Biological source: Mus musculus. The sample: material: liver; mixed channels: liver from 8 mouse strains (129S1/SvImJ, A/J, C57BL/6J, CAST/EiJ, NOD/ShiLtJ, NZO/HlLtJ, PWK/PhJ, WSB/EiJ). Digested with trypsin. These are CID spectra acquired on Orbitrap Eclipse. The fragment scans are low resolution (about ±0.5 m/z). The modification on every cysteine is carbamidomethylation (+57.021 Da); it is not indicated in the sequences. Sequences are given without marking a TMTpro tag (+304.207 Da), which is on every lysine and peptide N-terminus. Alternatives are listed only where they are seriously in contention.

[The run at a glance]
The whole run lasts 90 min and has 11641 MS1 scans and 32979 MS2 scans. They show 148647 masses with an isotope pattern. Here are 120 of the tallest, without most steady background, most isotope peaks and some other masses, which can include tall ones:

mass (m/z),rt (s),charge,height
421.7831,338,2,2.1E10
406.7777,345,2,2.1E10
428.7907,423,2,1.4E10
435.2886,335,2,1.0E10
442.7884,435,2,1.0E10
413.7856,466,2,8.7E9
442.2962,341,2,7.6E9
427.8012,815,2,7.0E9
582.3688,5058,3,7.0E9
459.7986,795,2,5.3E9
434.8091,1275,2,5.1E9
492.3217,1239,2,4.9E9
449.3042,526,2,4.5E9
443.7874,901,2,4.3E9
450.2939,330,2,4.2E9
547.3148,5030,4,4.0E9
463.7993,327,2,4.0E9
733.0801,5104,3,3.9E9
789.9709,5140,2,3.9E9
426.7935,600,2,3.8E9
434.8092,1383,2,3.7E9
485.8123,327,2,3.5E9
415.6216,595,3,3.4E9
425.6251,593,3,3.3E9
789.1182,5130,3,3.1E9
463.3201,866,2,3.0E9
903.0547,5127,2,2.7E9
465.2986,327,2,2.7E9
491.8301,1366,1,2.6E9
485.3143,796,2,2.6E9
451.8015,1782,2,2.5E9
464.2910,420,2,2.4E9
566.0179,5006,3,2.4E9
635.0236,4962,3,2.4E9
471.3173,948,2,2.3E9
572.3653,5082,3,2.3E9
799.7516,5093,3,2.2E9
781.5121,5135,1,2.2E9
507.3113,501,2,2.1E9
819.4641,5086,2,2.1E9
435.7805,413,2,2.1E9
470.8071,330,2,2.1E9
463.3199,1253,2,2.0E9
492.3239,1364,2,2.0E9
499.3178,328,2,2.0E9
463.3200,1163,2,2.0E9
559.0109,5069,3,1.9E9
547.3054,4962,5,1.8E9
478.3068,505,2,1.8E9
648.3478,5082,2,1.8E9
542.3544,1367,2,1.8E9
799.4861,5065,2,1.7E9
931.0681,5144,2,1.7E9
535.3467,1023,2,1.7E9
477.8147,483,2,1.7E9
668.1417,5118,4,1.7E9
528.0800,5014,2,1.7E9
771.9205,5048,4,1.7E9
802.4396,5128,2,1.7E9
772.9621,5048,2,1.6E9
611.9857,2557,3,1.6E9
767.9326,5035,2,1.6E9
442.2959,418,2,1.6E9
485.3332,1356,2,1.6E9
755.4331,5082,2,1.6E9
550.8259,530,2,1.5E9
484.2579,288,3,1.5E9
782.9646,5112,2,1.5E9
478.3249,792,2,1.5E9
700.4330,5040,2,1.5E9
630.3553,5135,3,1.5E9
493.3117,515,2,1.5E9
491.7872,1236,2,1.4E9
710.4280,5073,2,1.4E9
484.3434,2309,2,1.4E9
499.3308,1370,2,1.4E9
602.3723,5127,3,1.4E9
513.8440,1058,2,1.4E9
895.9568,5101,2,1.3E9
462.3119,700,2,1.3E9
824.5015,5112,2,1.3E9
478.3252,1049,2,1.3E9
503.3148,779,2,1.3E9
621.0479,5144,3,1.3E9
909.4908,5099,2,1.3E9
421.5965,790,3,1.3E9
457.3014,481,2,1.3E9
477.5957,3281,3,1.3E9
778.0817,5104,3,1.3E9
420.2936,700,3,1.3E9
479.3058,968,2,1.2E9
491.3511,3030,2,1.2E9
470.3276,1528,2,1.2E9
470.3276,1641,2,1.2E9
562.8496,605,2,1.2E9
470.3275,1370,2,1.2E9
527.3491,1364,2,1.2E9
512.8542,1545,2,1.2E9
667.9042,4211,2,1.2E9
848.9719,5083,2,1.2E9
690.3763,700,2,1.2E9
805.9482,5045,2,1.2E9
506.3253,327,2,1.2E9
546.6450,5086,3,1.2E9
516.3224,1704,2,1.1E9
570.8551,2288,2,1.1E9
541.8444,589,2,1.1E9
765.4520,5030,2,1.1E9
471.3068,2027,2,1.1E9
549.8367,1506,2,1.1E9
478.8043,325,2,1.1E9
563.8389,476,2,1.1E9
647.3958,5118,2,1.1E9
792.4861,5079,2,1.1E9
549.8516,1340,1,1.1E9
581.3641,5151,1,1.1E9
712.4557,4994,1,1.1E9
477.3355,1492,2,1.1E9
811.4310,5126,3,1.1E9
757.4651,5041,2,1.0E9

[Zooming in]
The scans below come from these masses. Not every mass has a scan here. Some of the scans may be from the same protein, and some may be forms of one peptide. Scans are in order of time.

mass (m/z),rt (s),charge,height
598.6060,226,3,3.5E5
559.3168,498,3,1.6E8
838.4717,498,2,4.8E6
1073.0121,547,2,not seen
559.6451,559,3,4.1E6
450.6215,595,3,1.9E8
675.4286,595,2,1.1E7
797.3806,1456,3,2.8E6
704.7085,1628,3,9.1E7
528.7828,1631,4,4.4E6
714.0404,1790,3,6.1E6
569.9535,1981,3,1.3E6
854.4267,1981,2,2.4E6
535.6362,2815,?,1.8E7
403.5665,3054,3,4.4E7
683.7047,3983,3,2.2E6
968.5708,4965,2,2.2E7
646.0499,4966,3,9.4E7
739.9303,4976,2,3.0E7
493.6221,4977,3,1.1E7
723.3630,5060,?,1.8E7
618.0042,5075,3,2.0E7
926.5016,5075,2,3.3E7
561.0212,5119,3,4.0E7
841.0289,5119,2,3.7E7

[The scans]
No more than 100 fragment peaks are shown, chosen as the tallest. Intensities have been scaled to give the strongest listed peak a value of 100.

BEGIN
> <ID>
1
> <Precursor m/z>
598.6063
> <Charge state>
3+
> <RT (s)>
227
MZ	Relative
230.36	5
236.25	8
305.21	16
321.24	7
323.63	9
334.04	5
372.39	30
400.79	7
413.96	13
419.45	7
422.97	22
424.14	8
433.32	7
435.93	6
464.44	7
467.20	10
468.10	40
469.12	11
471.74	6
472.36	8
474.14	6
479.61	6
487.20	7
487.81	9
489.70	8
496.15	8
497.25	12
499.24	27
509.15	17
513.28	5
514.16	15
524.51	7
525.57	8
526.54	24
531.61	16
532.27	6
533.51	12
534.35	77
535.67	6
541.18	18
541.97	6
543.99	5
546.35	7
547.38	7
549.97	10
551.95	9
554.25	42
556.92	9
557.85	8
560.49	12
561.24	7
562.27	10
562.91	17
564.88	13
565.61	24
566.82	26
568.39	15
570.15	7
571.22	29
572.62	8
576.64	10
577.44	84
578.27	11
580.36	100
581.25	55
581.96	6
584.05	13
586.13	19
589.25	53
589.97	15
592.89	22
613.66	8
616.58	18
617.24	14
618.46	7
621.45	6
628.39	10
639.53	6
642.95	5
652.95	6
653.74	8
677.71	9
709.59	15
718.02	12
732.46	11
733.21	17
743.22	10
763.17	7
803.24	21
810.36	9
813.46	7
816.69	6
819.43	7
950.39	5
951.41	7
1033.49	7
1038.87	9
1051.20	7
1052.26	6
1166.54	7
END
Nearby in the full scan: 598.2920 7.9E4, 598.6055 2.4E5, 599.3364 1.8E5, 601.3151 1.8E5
Candidate peptides:
1. GHEDTM[Oxidation]ADQEANR | 99%
From: Serum amyloid A-2 protein (Saa2, P05367)
Assignments:
b4^2 372.39
b5^2 422.97
b2 499.24
y9^2 526.54
b7^2 531.61
b8-H2O^2 580.36
y10^2 584.05
b8^2 589.25
parent-H2O^3 592.89
y5 617.24
b3 628.39
b9^2 653.74
b10^2 718.02
y6 732.46
b4 743.22
y7 803.24
b12^2 810.36
y8 950.39
y10 1166.54

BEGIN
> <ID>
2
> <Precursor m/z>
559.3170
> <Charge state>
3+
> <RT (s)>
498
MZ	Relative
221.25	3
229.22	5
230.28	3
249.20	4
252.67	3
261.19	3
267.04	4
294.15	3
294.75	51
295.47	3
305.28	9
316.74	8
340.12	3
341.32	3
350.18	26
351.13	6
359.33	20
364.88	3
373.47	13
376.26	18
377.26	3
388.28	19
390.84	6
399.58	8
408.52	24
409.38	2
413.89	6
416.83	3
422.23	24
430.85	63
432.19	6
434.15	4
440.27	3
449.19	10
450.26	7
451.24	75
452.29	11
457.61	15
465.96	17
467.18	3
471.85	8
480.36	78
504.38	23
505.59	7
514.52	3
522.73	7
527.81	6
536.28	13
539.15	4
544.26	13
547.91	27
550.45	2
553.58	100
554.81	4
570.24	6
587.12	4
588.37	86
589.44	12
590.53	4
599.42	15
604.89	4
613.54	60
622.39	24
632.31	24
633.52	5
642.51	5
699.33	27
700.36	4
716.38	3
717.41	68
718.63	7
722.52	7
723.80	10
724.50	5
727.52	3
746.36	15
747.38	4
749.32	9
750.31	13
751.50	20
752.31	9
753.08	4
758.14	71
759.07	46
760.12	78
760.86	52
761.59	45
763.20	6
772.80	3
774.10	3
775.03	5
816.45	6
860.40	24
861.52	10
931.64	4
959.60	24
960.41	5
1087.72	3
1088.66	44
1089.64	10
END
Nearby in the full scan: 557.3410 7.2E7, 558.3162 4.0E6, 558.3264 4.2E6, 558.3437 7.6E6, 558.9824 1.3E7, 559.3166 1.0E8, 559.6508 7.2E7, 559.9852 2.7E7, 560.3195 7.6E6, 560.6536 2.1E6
Candidate peptides:
1. AQQNNVEHK | 99%
From: Small ribosomal subunit protein eS7 (Rps7, P62082)
Assignments:
y2^2 294.75
y3^2 359.33
b1 376.26
b1 M+1 377.26
b5^2 430.85
y1 451.24
y1 M+1 452.29
y5^2 465.96
b6^2 480.36
b2 504.38
y6^2 522.73
parent-H2O^3 553.58
y2 588.37
y2 M+1 589.44
b8^2 613.54
b3 632.31
y3-H2O 699.33
y3 717.41
b4 746.36
b4 M+1 747.38
y4 816.45
b5 860.40
b5 M+1 861.52
b6 959.60
b6 M+1 960.41
b7 1088.66
b7 M+1 1089.64

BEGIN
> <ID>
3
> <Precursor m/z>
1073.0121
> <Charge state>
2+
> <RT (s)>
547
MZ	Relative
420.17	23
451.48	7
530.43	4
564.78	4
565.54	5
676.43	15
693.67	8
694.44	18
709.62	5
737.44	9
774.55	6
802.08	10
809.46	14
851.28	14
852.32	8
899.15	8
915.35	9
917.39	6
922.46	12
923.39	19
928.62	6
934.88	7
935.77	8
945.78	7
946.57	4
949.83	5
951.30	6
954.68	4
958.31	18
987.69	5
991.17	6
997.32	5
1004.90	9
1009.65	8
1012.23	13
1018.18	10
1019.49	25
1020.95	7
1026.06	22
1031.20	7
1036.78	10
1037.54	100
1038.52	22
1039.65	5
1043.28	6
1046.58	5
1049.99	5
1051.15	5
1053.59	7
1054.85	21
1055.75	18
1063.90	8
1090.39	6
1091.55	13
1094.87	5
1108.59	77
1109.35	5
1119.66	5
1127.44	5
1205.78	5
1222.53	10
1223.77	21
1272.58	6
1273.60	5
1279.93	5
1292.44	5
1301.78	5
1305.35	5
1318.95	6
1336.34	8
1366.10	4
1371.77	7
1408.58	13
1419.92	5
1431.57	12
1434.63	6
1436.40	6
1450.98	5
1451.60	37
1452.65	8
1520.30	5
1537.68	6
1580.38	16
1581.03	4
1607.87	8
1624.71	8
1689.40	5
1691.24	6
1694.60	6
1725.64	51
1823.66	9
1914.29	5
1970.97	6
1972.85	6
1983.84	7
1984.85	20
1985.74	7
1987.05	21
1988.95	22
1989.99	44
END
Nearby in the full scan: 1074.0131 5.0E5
Candidate peptides:
1. DTSENADGQNDENK | 99%
From: Matrin-3 (Matr3, Q8K310)
Assignments:
b1 420.17
y1 451.48
y3-H2O 676.43
y3 694.44
b4 737.44
y4 809.46
b5 851.28
b5 M+1 852.32
b6 922.46
y5 923.39
b7-H2O 1019.49
b7 1037.54
b7 M+1 1038.52
parent-H2O^2 1063.90
y7-H2O 1090.39
y7-NH3 1091.55
y7 1108.59
b9 1222.53
y8 1223.77
b10 1336.34
y10 1408.58
b11-NH3 1434.63
b11 1451.60
b11 M+1 1452.65
y11 1537.68
b12 1580.38
y12 1624.71
b13 1694.60
y13 1725.64

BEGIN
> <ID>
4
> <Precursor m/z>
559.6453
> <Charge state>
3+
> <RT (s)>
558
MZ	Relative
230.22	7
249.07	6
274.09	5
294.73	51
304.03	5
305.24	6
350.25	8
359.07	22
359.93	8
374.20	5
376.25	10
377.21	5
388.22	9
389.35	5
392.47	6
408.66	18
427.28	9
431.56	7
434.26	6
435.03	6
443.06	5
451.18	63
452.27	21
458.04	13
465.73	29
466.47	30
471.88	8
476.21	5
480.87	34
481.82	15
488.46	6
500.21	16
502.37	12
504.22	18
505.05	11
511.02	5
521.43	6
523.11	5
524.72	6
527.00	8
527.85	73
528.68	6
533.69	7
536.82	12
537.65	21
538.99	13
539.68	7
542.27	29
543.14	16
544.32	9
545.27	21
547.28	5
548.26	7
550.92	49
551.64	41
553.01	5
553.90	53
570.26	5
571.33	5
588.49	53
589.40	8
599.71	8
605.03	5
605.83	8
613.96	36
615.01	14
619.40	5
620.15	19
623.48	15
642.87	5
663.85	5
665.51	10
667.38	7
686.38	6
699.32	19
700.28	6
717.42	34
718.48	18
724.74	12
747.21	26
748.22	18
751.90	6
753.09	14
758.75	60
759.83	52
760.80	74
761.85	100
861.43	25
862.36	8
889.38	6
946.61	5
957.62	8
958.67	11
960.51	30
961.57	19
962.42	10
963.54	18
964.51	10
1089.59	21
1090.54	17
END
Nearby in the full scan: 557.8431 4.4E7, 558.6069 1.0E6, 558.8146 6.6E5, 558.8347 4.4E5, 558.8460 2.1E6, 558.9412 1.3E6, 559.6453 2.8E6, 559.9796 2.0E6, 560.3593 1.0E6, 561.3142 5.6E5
Relative to scan 2, the neutral mass is about 0.98 Da heavier. Shared peaks include that scan's b1, b2, b8^2, y1, y2, y2^2, y3 and y5^2.
Candidate peptides:
1. AQQN[Deamidated]NVEHK | 85%
2. AQQ[Deamidated]NNVEHK | 10%
The peaks do not settle the modification site.
From: Small ribosomal subunit protein eS7 (Rps7, P62082)
Assignments, assuming the first:
y2^2 294.73
b4^2 374.20
b1 376.25
y4^2 408.66
y1-NH3 434.26
y1 451.18
y1 M+1 452.27
y5^2 465.73
b6^2 480.87
b2 504.22
b7^2 545.27
parent-H2O^3 553.90
y2 588.49
y2 M+1 589.40
b8^2 613.96
y3 717.42
y3 M+1 718.48
b5 861.43
b5 M+1 862.36
b6 960.51
b6 M+1 961.57
b7 1089.59
b7 M+1 1090.54

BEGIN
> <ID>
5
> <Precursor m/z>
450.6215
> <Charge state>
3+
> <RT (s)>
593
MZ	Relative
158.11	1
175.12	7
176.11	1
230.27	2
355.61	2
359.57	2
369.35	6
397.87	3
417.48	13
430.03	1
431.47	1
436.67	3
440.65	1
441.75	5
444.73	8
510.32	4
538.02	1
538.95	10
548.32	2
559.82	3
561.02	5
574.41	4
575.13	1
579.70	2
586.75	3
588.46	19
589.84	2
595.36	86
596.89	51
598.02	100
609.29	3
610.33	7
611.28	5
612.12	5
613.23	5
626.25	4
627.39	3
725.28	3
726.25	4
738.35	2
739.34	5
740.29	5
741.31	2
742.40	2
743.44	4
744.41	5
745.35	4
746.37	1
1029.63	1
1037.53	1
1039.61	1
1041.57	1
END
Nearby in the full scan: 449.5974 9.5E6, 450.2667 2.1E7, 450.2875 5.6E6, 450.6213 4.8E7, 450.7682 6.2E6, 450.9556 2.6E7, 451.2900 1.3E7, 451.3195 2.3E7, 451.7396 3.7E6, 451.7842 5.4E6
Candidate peptides:
1. KGPQGVR | 90%
From: Keratin, type I cytoskeletal 18 (Krt18, P05784) (or a close relative)
Assignments:
y1 175.12
y4^2 230.27
b1^2 369.35
b2^2 397.87
parent-H2O^3 444.73
b4^2 510.32
b5^2 538.95
b6^2 588.46
y6 613.23

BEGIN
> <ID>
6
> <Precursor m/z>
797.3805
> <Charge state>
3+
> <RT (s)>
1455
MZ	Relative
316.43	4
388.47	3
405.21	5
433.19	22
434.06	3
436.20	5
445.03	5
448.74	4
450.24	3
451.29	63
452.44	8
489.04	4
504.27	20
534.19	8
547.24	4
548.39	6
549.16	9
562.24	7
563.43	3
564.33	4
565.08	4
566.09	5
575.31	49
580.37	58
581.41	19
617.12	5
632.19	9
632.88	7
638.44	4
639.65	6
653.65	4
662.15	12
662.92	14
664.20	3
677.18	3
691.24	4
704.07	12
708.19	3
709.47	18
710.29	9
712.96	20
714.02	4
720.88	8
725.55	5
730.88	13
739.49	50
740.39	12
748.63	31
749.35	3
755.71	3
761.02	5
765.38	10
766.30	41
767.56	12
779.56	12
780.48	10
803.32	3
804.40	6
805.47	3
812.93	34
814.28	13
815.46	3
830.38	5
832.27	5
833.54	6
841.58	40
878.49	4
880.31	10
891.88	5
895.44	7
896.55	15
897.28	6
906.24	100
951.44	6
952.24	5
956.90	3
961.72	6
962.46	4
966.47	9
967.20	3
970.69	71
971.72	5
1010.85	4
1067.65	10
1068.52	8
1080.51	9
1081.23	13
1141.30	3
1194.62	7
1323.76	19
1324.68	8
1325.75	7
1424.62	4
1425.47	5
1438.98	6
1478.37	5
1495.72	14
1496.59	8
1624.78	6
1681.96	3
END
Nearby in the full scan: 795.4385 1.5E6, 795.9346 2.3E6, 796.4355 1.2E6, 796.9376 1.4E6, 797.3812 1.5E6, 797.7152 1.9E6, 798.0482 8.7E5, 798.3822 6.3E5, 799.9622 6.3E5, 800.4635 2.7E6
Candidate peptides:
1. MQNDSAENETAEGEEK | 99%
From: Caldesmon 1 (Cald1, E9QA16)
Assignments:
b1 436.20
y1 451.29
y1 M+1 452.44
b2 564.33
y2 580.37
y2 M+1 581.41
b9^2 662.15
b10-H2O^2 704.07
y3 709.47
y3 M+1 710.29
b10^2 712.96
b11-H2O^2 739.49
b11^2 748.63
a4 765.38
y4 766.30
b12^2 812.93
b13^2 841.58
y5-NH3 878.49
b5 880.31
y5 895.44
b14^2 906.24
b6 951.44
y6 966.47
b15^2 970.69
y7 1067.65
y7 M+1 1068.52
b7 1080.51
b8 1194.62
b9 1323.76
b9 M+1 1324.68
b10 1424.62
b10 M+1 1425.47
b11 1495.72
b11 M+1 1496.59
b12 1624.78

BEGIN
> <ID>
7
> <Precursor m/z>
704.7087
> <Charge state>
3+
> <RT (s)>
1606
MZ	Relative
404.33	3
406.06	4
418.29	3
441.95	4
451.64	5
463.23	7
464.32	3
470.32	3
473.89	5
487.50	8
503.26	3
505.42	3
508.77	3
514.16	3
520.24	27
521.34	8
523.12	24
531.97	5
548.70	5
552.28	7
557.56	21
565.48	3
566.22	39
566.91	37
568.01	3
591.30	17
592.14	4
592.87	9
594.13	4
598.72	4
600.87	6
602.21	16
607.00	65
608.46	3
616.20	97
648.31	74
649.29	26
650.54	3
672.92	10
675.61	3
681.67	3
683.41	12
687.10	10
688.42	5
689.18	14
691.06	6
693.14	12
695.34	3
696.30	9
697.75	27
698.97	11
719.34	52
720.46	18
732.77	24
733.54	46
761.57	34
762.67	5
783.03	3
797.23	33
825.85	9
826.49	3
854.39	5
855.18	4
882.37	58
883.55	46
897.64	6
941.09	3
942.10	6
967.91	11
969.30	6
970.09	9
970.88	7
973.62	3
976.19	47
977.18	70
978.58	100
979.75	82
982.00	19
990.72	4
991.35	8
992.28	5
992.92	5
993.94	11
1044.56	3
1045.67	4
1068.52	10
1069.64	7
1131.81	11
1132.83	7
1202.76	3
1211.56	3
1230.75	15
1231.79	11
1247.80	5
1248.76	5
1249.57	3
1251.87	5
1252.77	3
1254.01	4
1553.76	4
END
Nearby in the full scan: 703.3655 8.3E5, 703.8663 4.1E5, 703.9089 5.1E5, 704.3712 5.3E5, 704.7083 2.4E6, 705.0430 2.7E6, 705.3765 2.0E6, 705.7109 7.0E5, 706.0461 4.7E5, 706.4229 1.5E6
Candidate peptides:
1. VRPASSAASVYAGAGGSGSR | 99%
From: Keratin, type I cytoskeletal 18 (Krt18, P05784) (or a close relative)
Assignments:
b1 404.33
y10^2 441.95
y5 463.23
b7^2 487.50
y6-NH3 503.26
y6 520.24
y6 M+1 521.34
b8^2 523.12
b9^2 566.22
y7 591.30
y7 M+1 592.14
b10-H2O^2 607.00
b10^2 616.20
y8 648.31
y16^2 693.14
b11^2 697.75
y9 719.34
y9 M+1 720.46
b12^2 732.77
b13^2 761.57
b14^2 797.23
b15^2 825.85
y10 882.37
b17^2 897.64
b7 973.62
b8 1044.56
y12 1068.52
y12 M+1 1069.64
b10 1230.75
b10 M+1 1231.79

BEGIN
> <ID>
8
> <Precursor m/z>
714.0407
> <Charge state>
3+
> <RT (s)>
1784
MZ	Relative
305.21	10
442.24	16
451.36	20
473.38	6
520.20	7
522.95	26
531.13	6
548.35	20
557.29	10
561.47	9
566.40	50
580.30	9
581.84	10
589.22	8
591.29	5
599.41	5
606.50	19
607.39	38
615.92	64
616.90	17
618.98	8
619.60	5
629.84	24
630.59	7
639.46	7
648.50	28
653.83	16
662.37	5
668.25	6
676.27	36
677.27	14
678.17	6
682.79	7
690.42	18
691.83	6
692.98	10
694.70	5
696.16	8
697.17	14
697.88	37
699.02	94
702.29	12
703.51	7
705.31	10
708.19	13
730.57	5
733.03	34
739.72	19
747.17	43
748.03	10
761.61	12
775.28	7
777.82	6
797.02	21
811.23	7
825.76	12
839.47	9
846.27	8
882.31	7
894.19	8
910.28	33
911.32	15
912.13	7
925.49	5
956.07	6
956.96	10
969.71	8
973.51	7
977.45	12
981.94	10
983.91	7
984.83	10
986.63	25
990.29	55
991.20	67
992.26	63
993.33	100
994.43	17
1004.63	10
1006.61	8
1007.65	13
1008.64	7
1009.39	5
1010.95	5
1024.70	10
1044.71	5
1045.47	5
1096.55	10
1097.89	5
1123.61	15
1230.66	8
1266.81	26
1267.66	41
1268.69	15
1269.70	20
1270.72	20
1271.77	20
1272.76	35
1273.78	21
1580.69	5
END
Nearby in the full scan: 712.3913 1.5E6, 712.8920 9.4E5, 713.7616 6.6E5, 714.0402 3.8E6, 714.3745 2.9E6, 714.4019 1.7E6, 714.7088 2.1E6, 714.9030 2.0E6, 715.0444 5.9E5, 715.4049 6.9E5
Candidate peptides: not identified

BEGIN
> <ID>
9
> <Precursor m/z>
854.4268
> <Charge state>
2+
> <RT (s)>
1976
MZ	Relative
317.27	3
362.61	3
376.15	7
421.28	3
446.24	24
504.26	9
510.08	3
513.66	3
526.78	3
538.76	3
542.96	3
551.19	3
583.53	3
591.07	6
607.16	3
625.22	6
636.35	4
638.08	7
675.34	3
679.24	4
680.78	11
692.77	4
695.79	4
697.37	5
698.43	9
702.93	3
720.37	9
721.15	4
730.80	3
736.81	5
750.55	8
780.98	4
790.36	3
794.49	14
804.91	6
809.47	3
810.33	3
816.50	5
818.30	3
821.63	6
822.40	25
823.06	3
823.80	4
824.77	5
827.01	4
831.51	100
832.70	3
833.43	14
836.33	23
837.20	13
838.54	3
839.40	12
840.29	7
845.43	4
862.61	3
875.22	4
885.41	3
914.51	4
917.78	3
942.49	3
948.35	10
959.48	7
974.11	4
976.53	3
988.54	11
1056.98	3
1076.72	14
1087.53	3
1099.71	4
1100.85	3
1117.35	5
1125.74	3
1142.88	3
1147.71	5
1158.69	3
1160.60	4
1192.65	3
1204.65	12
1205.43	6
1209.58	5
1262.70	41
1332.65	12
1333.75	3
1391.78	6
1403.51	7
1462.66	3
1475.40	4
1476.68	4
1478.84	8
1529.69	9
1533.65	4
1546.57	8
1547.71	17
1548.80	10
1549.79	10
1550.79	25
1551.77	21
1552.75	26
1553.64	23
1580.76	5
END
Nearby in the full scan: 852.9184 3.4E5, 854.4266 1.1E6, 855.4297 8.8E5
Candidate peptides:
1. AQSELS[Formyl]GAADEAAR | 90%
From: ATP synthase F(1) complex subunit delta, mitochondrial (Atp5f1d, Q9D3D9)
Assignments:
y3 317.27
b1 376.15
y4 446.24
b2 504.26
b4 720.37
b5-NH3 816.50
b5 833.43
b6 948.35
y10 or b7-NH3 988.54
b8 1076.72
b9 1147.71
y12 1204.65
b10 1262.70
y13 1332.65
y13 M+1 1333.75
b11 1391.78
b12 1462.66
b13 1533.65

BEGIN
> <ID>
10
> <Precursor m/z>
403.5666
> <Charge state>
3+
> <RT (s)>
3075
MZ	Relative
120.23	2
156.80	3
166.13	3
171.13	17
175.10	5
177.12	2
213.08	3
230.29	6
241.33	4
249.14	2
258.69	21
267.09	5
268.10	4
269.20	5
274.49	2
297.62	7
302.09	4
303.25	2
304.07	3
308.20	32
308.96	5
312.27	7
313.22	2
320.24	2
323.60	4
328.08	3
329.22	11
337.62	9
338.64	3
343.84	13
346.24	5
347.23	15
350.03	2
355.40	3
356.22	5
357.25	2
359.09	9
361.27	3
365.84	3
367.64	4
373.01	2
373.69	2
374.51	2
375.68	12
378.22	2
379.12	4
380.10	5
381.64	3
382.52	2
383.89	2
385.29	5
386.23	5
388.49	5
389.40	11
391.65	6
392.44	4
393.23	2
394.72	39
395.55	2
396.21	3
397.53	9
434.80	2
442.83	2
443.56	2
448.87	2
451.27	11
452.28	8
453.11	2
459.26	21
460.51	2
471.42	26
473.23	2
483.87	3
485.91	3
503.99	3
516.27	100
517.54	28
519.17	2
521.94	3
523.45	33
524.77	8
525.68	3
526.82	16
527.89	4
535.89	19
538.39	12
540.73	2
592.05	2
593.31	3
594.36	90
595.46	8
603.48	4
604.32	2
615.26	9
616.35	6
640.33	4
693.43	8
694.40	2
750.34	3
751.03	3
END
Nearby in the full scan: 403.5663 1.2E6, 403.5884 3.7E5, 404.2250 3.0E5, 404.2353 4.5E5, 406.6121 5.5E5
Candidate peptides:
1. FAAVGFHR | 99%
From: 17-beta-hydroxysteroid dehydrogenase 13 (Hsd17b13, Q8VCR2) (or a close relative)
Assignments:
y1 175.10
y4^2 258.69
y5^2 308.20
y2 312.27
y6^2 343.84
b4^2 347.23
b5^2 375.68
parent-H2O^3 397.53
y3 459.26
y4 516.27
b2 523.45
b3 594.36
b3 M+1 595.46
y5 615.26
b4 693.43
b4 M+1 694.40

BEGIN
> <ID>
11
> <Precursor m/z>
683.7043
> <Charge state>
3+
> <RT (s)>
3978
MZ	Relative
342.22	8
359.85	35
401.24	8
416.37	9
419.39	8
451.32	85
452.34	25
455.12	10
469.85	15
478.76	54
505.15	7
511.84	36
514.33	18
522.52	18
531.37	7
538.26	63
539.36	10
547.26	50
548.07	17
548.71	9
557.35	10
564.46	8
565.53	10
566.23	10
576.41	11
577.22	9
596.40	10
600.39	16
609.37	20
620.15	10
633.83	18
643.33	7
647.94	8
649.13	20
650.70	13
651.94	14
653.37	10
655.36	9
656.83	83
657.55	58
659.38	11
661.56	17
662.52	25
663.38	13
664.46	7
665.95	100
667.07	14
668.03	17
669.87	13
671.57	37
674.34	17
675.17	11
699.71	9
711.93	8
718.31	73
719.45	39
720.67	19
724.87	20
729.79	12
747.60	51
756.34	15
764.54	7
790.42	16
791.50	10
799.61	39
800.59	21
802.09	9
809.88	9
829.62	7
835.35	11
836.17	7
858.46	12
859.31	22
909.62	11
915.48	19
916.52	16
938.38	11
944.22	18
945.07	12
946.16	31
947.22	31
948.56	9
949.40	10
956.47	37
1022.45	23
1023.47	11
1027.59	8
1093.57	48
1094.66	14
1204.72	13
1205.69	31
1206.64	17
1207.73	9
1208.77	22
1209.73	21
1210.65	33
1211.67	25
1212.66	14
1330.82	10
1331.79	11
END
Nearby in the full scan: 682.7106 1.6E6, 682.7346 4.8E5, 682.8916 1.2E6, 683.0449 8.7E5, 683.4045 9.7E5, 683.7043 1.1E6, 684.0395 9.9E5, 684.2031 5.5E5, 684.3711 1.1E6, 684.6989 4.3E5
Candidate peptides:
1. M[Oxidation]TQPMIAPYSASK | 80%
2. MTQPM[Oxidation]IAPYSASK | 15%
The peaks do not settle the modification site.
From: 11-beta-hydroxysteroid dehydrogenase 1 (Hsd11b1, P50172)
Assignments, assuming the first:
y1 451.32
y1 M+1 452.34
y6^2 478.76
b6^2 511.84
y7^2 514.33
y2 538.26
y2 M+1 539.36
b7^2 547.26
y3 609.37
a3 653.37
b10-H2O^2 711.93
b11-H2O^2 747.60
b11^2 756.34
y12^2 799.61
y5 859.31
y6 956.47
b6 1022.45
b6 M+1 1023.47
y7 1027.59
b7 1093.57
b7 M+1 1094.66

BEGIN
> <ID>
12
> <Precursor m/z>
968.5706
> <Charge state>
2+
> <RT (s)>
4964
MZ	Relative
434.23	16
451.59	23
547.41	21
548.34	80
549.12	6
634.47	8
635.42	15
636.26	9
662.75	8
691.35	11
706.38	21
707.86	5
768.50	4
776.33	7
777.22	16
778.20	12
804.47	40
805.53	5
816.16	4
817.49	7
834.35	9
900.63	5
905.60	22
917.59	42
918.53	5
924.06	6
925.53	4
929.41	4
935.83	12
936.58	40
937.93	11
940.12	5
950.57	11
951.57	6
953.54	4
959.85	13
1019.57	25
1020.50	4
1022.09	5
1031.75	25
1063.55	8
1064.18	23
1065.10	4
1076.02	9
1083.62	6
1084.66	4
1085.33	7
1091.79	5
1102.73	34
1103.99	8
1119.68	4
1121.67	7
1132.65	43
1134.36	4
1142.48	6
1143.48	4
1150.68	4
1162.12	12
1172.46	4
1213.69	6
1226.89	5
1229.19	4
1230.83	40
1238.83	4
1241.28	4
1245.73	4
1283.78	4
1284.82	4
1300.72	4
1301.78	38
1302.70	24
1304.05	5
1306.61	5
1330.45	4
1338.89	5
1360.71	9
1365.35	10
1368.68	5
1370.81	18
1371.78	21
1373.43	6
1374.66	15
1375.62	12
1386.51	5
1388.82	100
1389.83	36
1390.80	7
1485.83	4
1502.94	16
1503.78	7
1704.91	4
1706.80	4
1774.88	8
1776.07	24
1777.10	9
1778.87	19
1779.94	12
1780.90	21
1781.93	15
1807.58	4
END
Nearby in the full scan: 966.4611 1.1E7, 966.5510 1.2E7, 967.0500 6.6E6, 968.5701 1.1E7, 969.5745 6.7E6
Candidate peptides:
1. EISGIINAQASPK | 99%
From: 11-beta-hydroxysteroid dehydrogenase 1 (Hsd11b1, P50172)
Assignments:
b1 434.23
b2 547.41
y2 548.34
b3 634.47
y3 635.42
b4 691.35
y4 706.38
b5 804.47
b5 M+1 805.53
y5-NH3 817.49
y6 905.60
b6 917.59
b6 M+1 918.53
parent-H2O^2 959.85
y7 1019.57
y7 M+1 1020.50
b7 1031.75
b8 1102.73
y8 1132.65
b9-NH3 1213.69
b9 1230.83
y9 1245.73
b10-H2O 1283.78
b10 1301.78
b11-H2O 1370.81
b11-NH3 or y11-H2O 1371.78
b11 1388.82
y11 1389.83
y11 M+1 1390.80
b12 1485.83
y12 1502.94
y12 M+1 1503.78

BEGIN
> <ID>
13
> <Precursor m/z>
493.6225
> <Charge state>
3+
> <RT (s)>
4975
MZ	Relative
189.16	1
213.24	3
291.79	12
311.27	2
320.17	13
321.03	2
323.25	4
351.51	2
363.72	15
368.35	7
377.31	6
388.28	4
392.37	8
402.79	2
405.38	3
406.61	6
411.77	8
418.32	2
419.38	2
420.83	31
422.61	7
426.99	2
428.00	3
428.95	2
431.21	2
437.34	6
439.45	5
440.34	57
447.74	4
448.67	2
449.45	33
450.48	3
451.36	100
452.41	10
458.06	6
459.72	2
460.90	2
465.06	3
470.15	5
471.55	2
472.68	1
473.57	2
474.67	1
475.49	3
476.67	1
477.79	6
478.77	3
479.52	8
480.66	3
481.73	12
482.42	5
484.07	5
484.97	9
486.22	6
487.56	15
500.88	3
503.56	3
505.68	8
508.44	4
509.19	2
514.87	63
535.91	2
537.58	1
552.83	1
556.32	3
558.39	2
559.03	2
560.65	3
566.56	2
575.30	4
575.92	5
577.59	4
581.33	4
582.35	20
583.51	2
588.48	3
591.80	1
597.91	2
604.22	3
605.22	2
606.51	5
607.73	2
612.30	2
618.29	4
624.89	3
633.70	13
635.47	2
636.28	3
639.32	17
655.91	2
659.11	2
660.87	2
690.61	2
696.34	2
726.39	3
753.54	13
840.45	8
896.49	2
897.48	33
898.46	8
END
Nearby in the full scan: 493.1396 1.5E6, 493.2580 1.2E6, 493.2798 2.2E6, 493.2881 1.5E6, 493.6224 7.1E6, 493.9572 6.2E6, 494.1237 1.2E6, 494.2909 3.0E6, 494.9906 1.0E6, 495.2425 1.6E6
Candidate peptides:
1. LTSFSGMK | 99%
From: Selenide, water dikinase 2 (Sephs2, P97364)
Assignments:
y2^2 291.79
y3^2 320.17
y4^2 363.72
b1 418.32
b5^2 420.83
y5^2 437.34
b6-H2O^2 440.34
b6^2 449.45
y1 451.36
y1 M+1 452.41
parent-H2O^3 487.56
b7^2 514.87
y2 582.35
y2 M+1 583.51
b3 606.51
y3 639.32
y4 726.39
b4 753.54
b5 840.45
b6 897.48
b6 M+1 898.46

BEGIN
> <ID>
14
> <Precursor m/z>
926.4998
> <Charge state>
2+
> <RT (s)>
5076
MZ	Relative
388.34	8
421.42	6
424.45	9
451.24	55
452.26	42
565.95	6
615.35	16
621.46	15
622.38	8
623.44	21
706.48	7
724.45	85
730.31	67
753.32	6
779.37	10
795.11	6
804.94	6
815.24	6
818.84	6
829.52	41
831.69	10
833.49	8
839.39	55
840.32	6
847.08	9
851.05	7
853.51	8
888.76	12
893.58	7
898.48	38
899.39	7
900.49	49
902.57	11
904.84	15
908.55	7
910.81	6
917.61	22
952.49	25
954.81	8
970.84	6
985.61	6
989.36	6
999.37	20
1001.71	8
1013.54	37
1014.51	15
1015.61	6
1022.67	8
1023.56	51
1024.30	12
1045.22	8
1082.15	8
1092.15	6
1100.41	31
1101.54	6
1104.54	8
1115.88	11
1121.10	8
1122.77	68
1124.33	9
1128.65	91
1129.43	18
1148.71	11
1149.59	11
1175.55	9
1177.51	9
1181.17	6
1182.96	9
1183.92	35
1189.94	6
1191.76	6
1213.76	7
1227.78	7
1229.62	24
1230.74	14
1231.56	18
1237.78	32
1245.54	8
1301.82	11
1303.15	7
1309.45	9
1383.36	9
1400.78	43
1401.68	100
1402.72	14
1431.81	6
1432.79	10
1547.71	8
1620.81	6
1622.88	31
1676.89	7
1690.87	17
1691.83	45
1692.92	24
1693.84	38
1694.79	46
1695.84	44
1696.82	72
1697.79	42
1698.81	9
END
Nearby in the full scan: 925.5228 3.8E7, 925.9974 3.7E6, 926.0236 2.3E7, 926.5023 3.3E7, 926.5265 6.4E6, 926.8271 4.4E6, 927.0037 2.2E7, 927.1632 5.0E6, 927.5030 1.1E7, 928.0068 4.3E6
Candidate peptides:
1. FYDVALDTGDK | 99%
From: Cysteine sulfinic acid decarboxylase (Csad, Q9DBE0)
Assignments:
a1 424.45
y1 451.24
b2 615.35
y3 623.44
y4-H2O 706.48
y4 724.45
b3 730.31
b4 829.52
y5 839.39
y5 M+1 840.32
b5 900.49
parent-H2O^2 917.61
y6 952.49
a6 985.61
b6 1013.54
b6 M+1 1014.51
y7 1023.56
y8-H2O 1104.54
y8 1122.77
b7 1128.65
b8 1229.62
b8 M+1 1230.74
y9 1237.78
y10 1400.78
b10 1401.68
b10 M+1 1402.72

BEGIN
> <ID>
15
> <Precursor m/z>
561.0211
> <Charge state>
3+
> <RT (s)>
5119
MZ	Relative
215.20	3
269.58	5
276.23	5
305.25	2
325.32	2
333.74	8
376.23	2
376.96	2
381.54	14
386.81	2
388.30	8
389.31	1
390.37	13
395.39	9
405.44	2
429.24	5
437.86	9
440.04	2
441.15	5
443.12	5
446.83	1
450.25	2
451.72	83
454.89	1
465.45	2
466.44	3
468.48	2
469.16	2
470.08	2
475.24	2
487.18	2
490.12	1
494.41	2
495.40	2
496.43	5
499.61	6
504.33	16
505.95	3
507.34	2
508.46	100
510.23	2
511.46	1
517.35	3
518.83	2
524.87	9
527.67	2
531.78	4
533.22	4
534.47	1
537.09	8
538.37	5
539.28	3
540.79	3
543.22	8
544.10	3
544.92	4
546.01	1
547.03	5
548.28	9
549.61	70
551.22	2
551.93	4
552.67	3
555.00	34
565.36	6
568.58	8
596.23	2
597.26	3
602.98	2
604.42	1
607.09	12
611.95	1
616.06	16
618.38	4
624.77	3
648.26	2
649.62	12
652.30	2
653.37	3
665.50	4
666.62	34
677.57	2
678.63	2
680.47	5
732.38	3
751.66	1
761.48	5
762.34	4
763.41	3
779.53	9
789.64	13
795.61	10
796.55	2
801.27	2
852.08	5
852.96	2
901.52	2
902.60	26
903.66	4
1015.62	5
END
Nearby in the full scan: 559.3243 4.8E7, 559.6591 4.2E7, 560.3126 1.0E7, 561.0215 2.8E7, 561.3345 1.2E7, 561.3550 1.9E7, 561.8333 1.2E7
Candidate peptides:
1. SLINGILTNK | 99%
From: 17-beta-hydroxysteroid dehydrogenase 13 (Hsd17b13, Q8VCR2)
Assignments:
y4^2 390.37
b5^2 395.39
y5-H2O^2 437.86
y1 or b6^2 451.72
b7^2 508.46
parent-H2O^3 555.00
y2 565.36
b9-H2O^2 607.09
b9^2 616.06
y3-NH3 649.62
y3 666.62
y4 779.53
b5 789.64
b6 902.60
b6 M+1 903.66

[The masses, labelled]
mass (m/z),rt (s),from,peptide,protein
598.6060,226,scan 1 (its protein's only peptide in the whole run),GHEDTM[Oxidation]ADQEANR,Saa2 (rests on one peptide)
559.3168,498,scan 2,AQQNNVEHK,Rps7
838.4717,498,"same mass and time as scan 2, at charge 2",AQQNNVEHK,Rps7
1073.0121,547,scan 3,DTSENADGQNDENK,Matr3
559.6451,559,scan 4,AQQN[Deamidated]NVEHK (site uncertain),Rps7
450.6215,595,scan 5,KGPQGVR,Krt18 (or a close relative)
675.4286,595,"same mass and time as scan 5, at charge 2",KGPQGVR,Krt18 (or a close relative)
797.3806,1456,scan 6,MQNDSAENETAEGEEK,Cald1
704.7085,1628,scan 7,VRPASSAASVYAGAGGSGSR,Krt18 (or a close relative)
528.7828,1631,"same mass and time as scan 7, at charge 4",VRPASSAASVYAGAGGSGSR,Krt18 (or a close relative)
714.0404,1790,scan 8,not assigned,-
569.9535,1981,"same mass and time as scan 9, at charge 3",AQSELS[Formyl]GAADEAAR,Atp5f1d
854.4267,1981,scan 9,AQSELS[Formyl]GAADEAAR,Atp5f1d
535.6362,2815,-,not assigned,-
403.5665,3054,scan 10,FAAVGFHR,Hsd17b13 (or a close relative)
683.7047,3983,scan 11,M[Oxidation]TQPMIAPYSASK (site uncertain),Hsd11b1
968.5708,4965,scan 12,EISGIINAQASPK,Hsd11b1
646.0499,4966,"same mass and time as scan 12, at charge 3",EISGIINAQASPK,Hsd11b1
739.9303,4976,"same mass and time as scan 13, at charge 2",LTSFSGMK,Sephs2
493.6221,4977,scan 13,LTSFSGMK,Sephs2
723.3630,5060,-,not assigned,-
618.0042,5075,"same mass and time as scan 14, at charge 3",FYDVALDTGDK,Csad
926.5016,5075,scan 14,FYDVALDTGDK,Csad
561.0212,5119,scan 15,SLINGILTNK,Hsd17b13
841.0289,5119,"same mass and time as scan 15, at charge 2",SLINGILTNK,Hsd17b13

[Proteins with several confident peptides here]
- Scans 5 and 7: 2 peptides of Keratin, type I cytoskeletal 18 (Krt18, P05784). These scans cover residues 27-46 and 111-117 of its 423 residues.
- Scans 10 and 15: 2 peptides of 17-beta-hydroxysteroid dehydrogenase 13 (Hsd17b13, Q8VCR2). These scans cover residues 190-197 and 245-254 of its 304 residues. 1 of the peptides could also come from a close relative.
- Scans 11 and 12: 2 peptides of 11-beta-hydroxysteroid dehydrogenase 1 (Hsd11b1, P50172). These scans cover residues 175-187 and 226-238 of its 292 residues.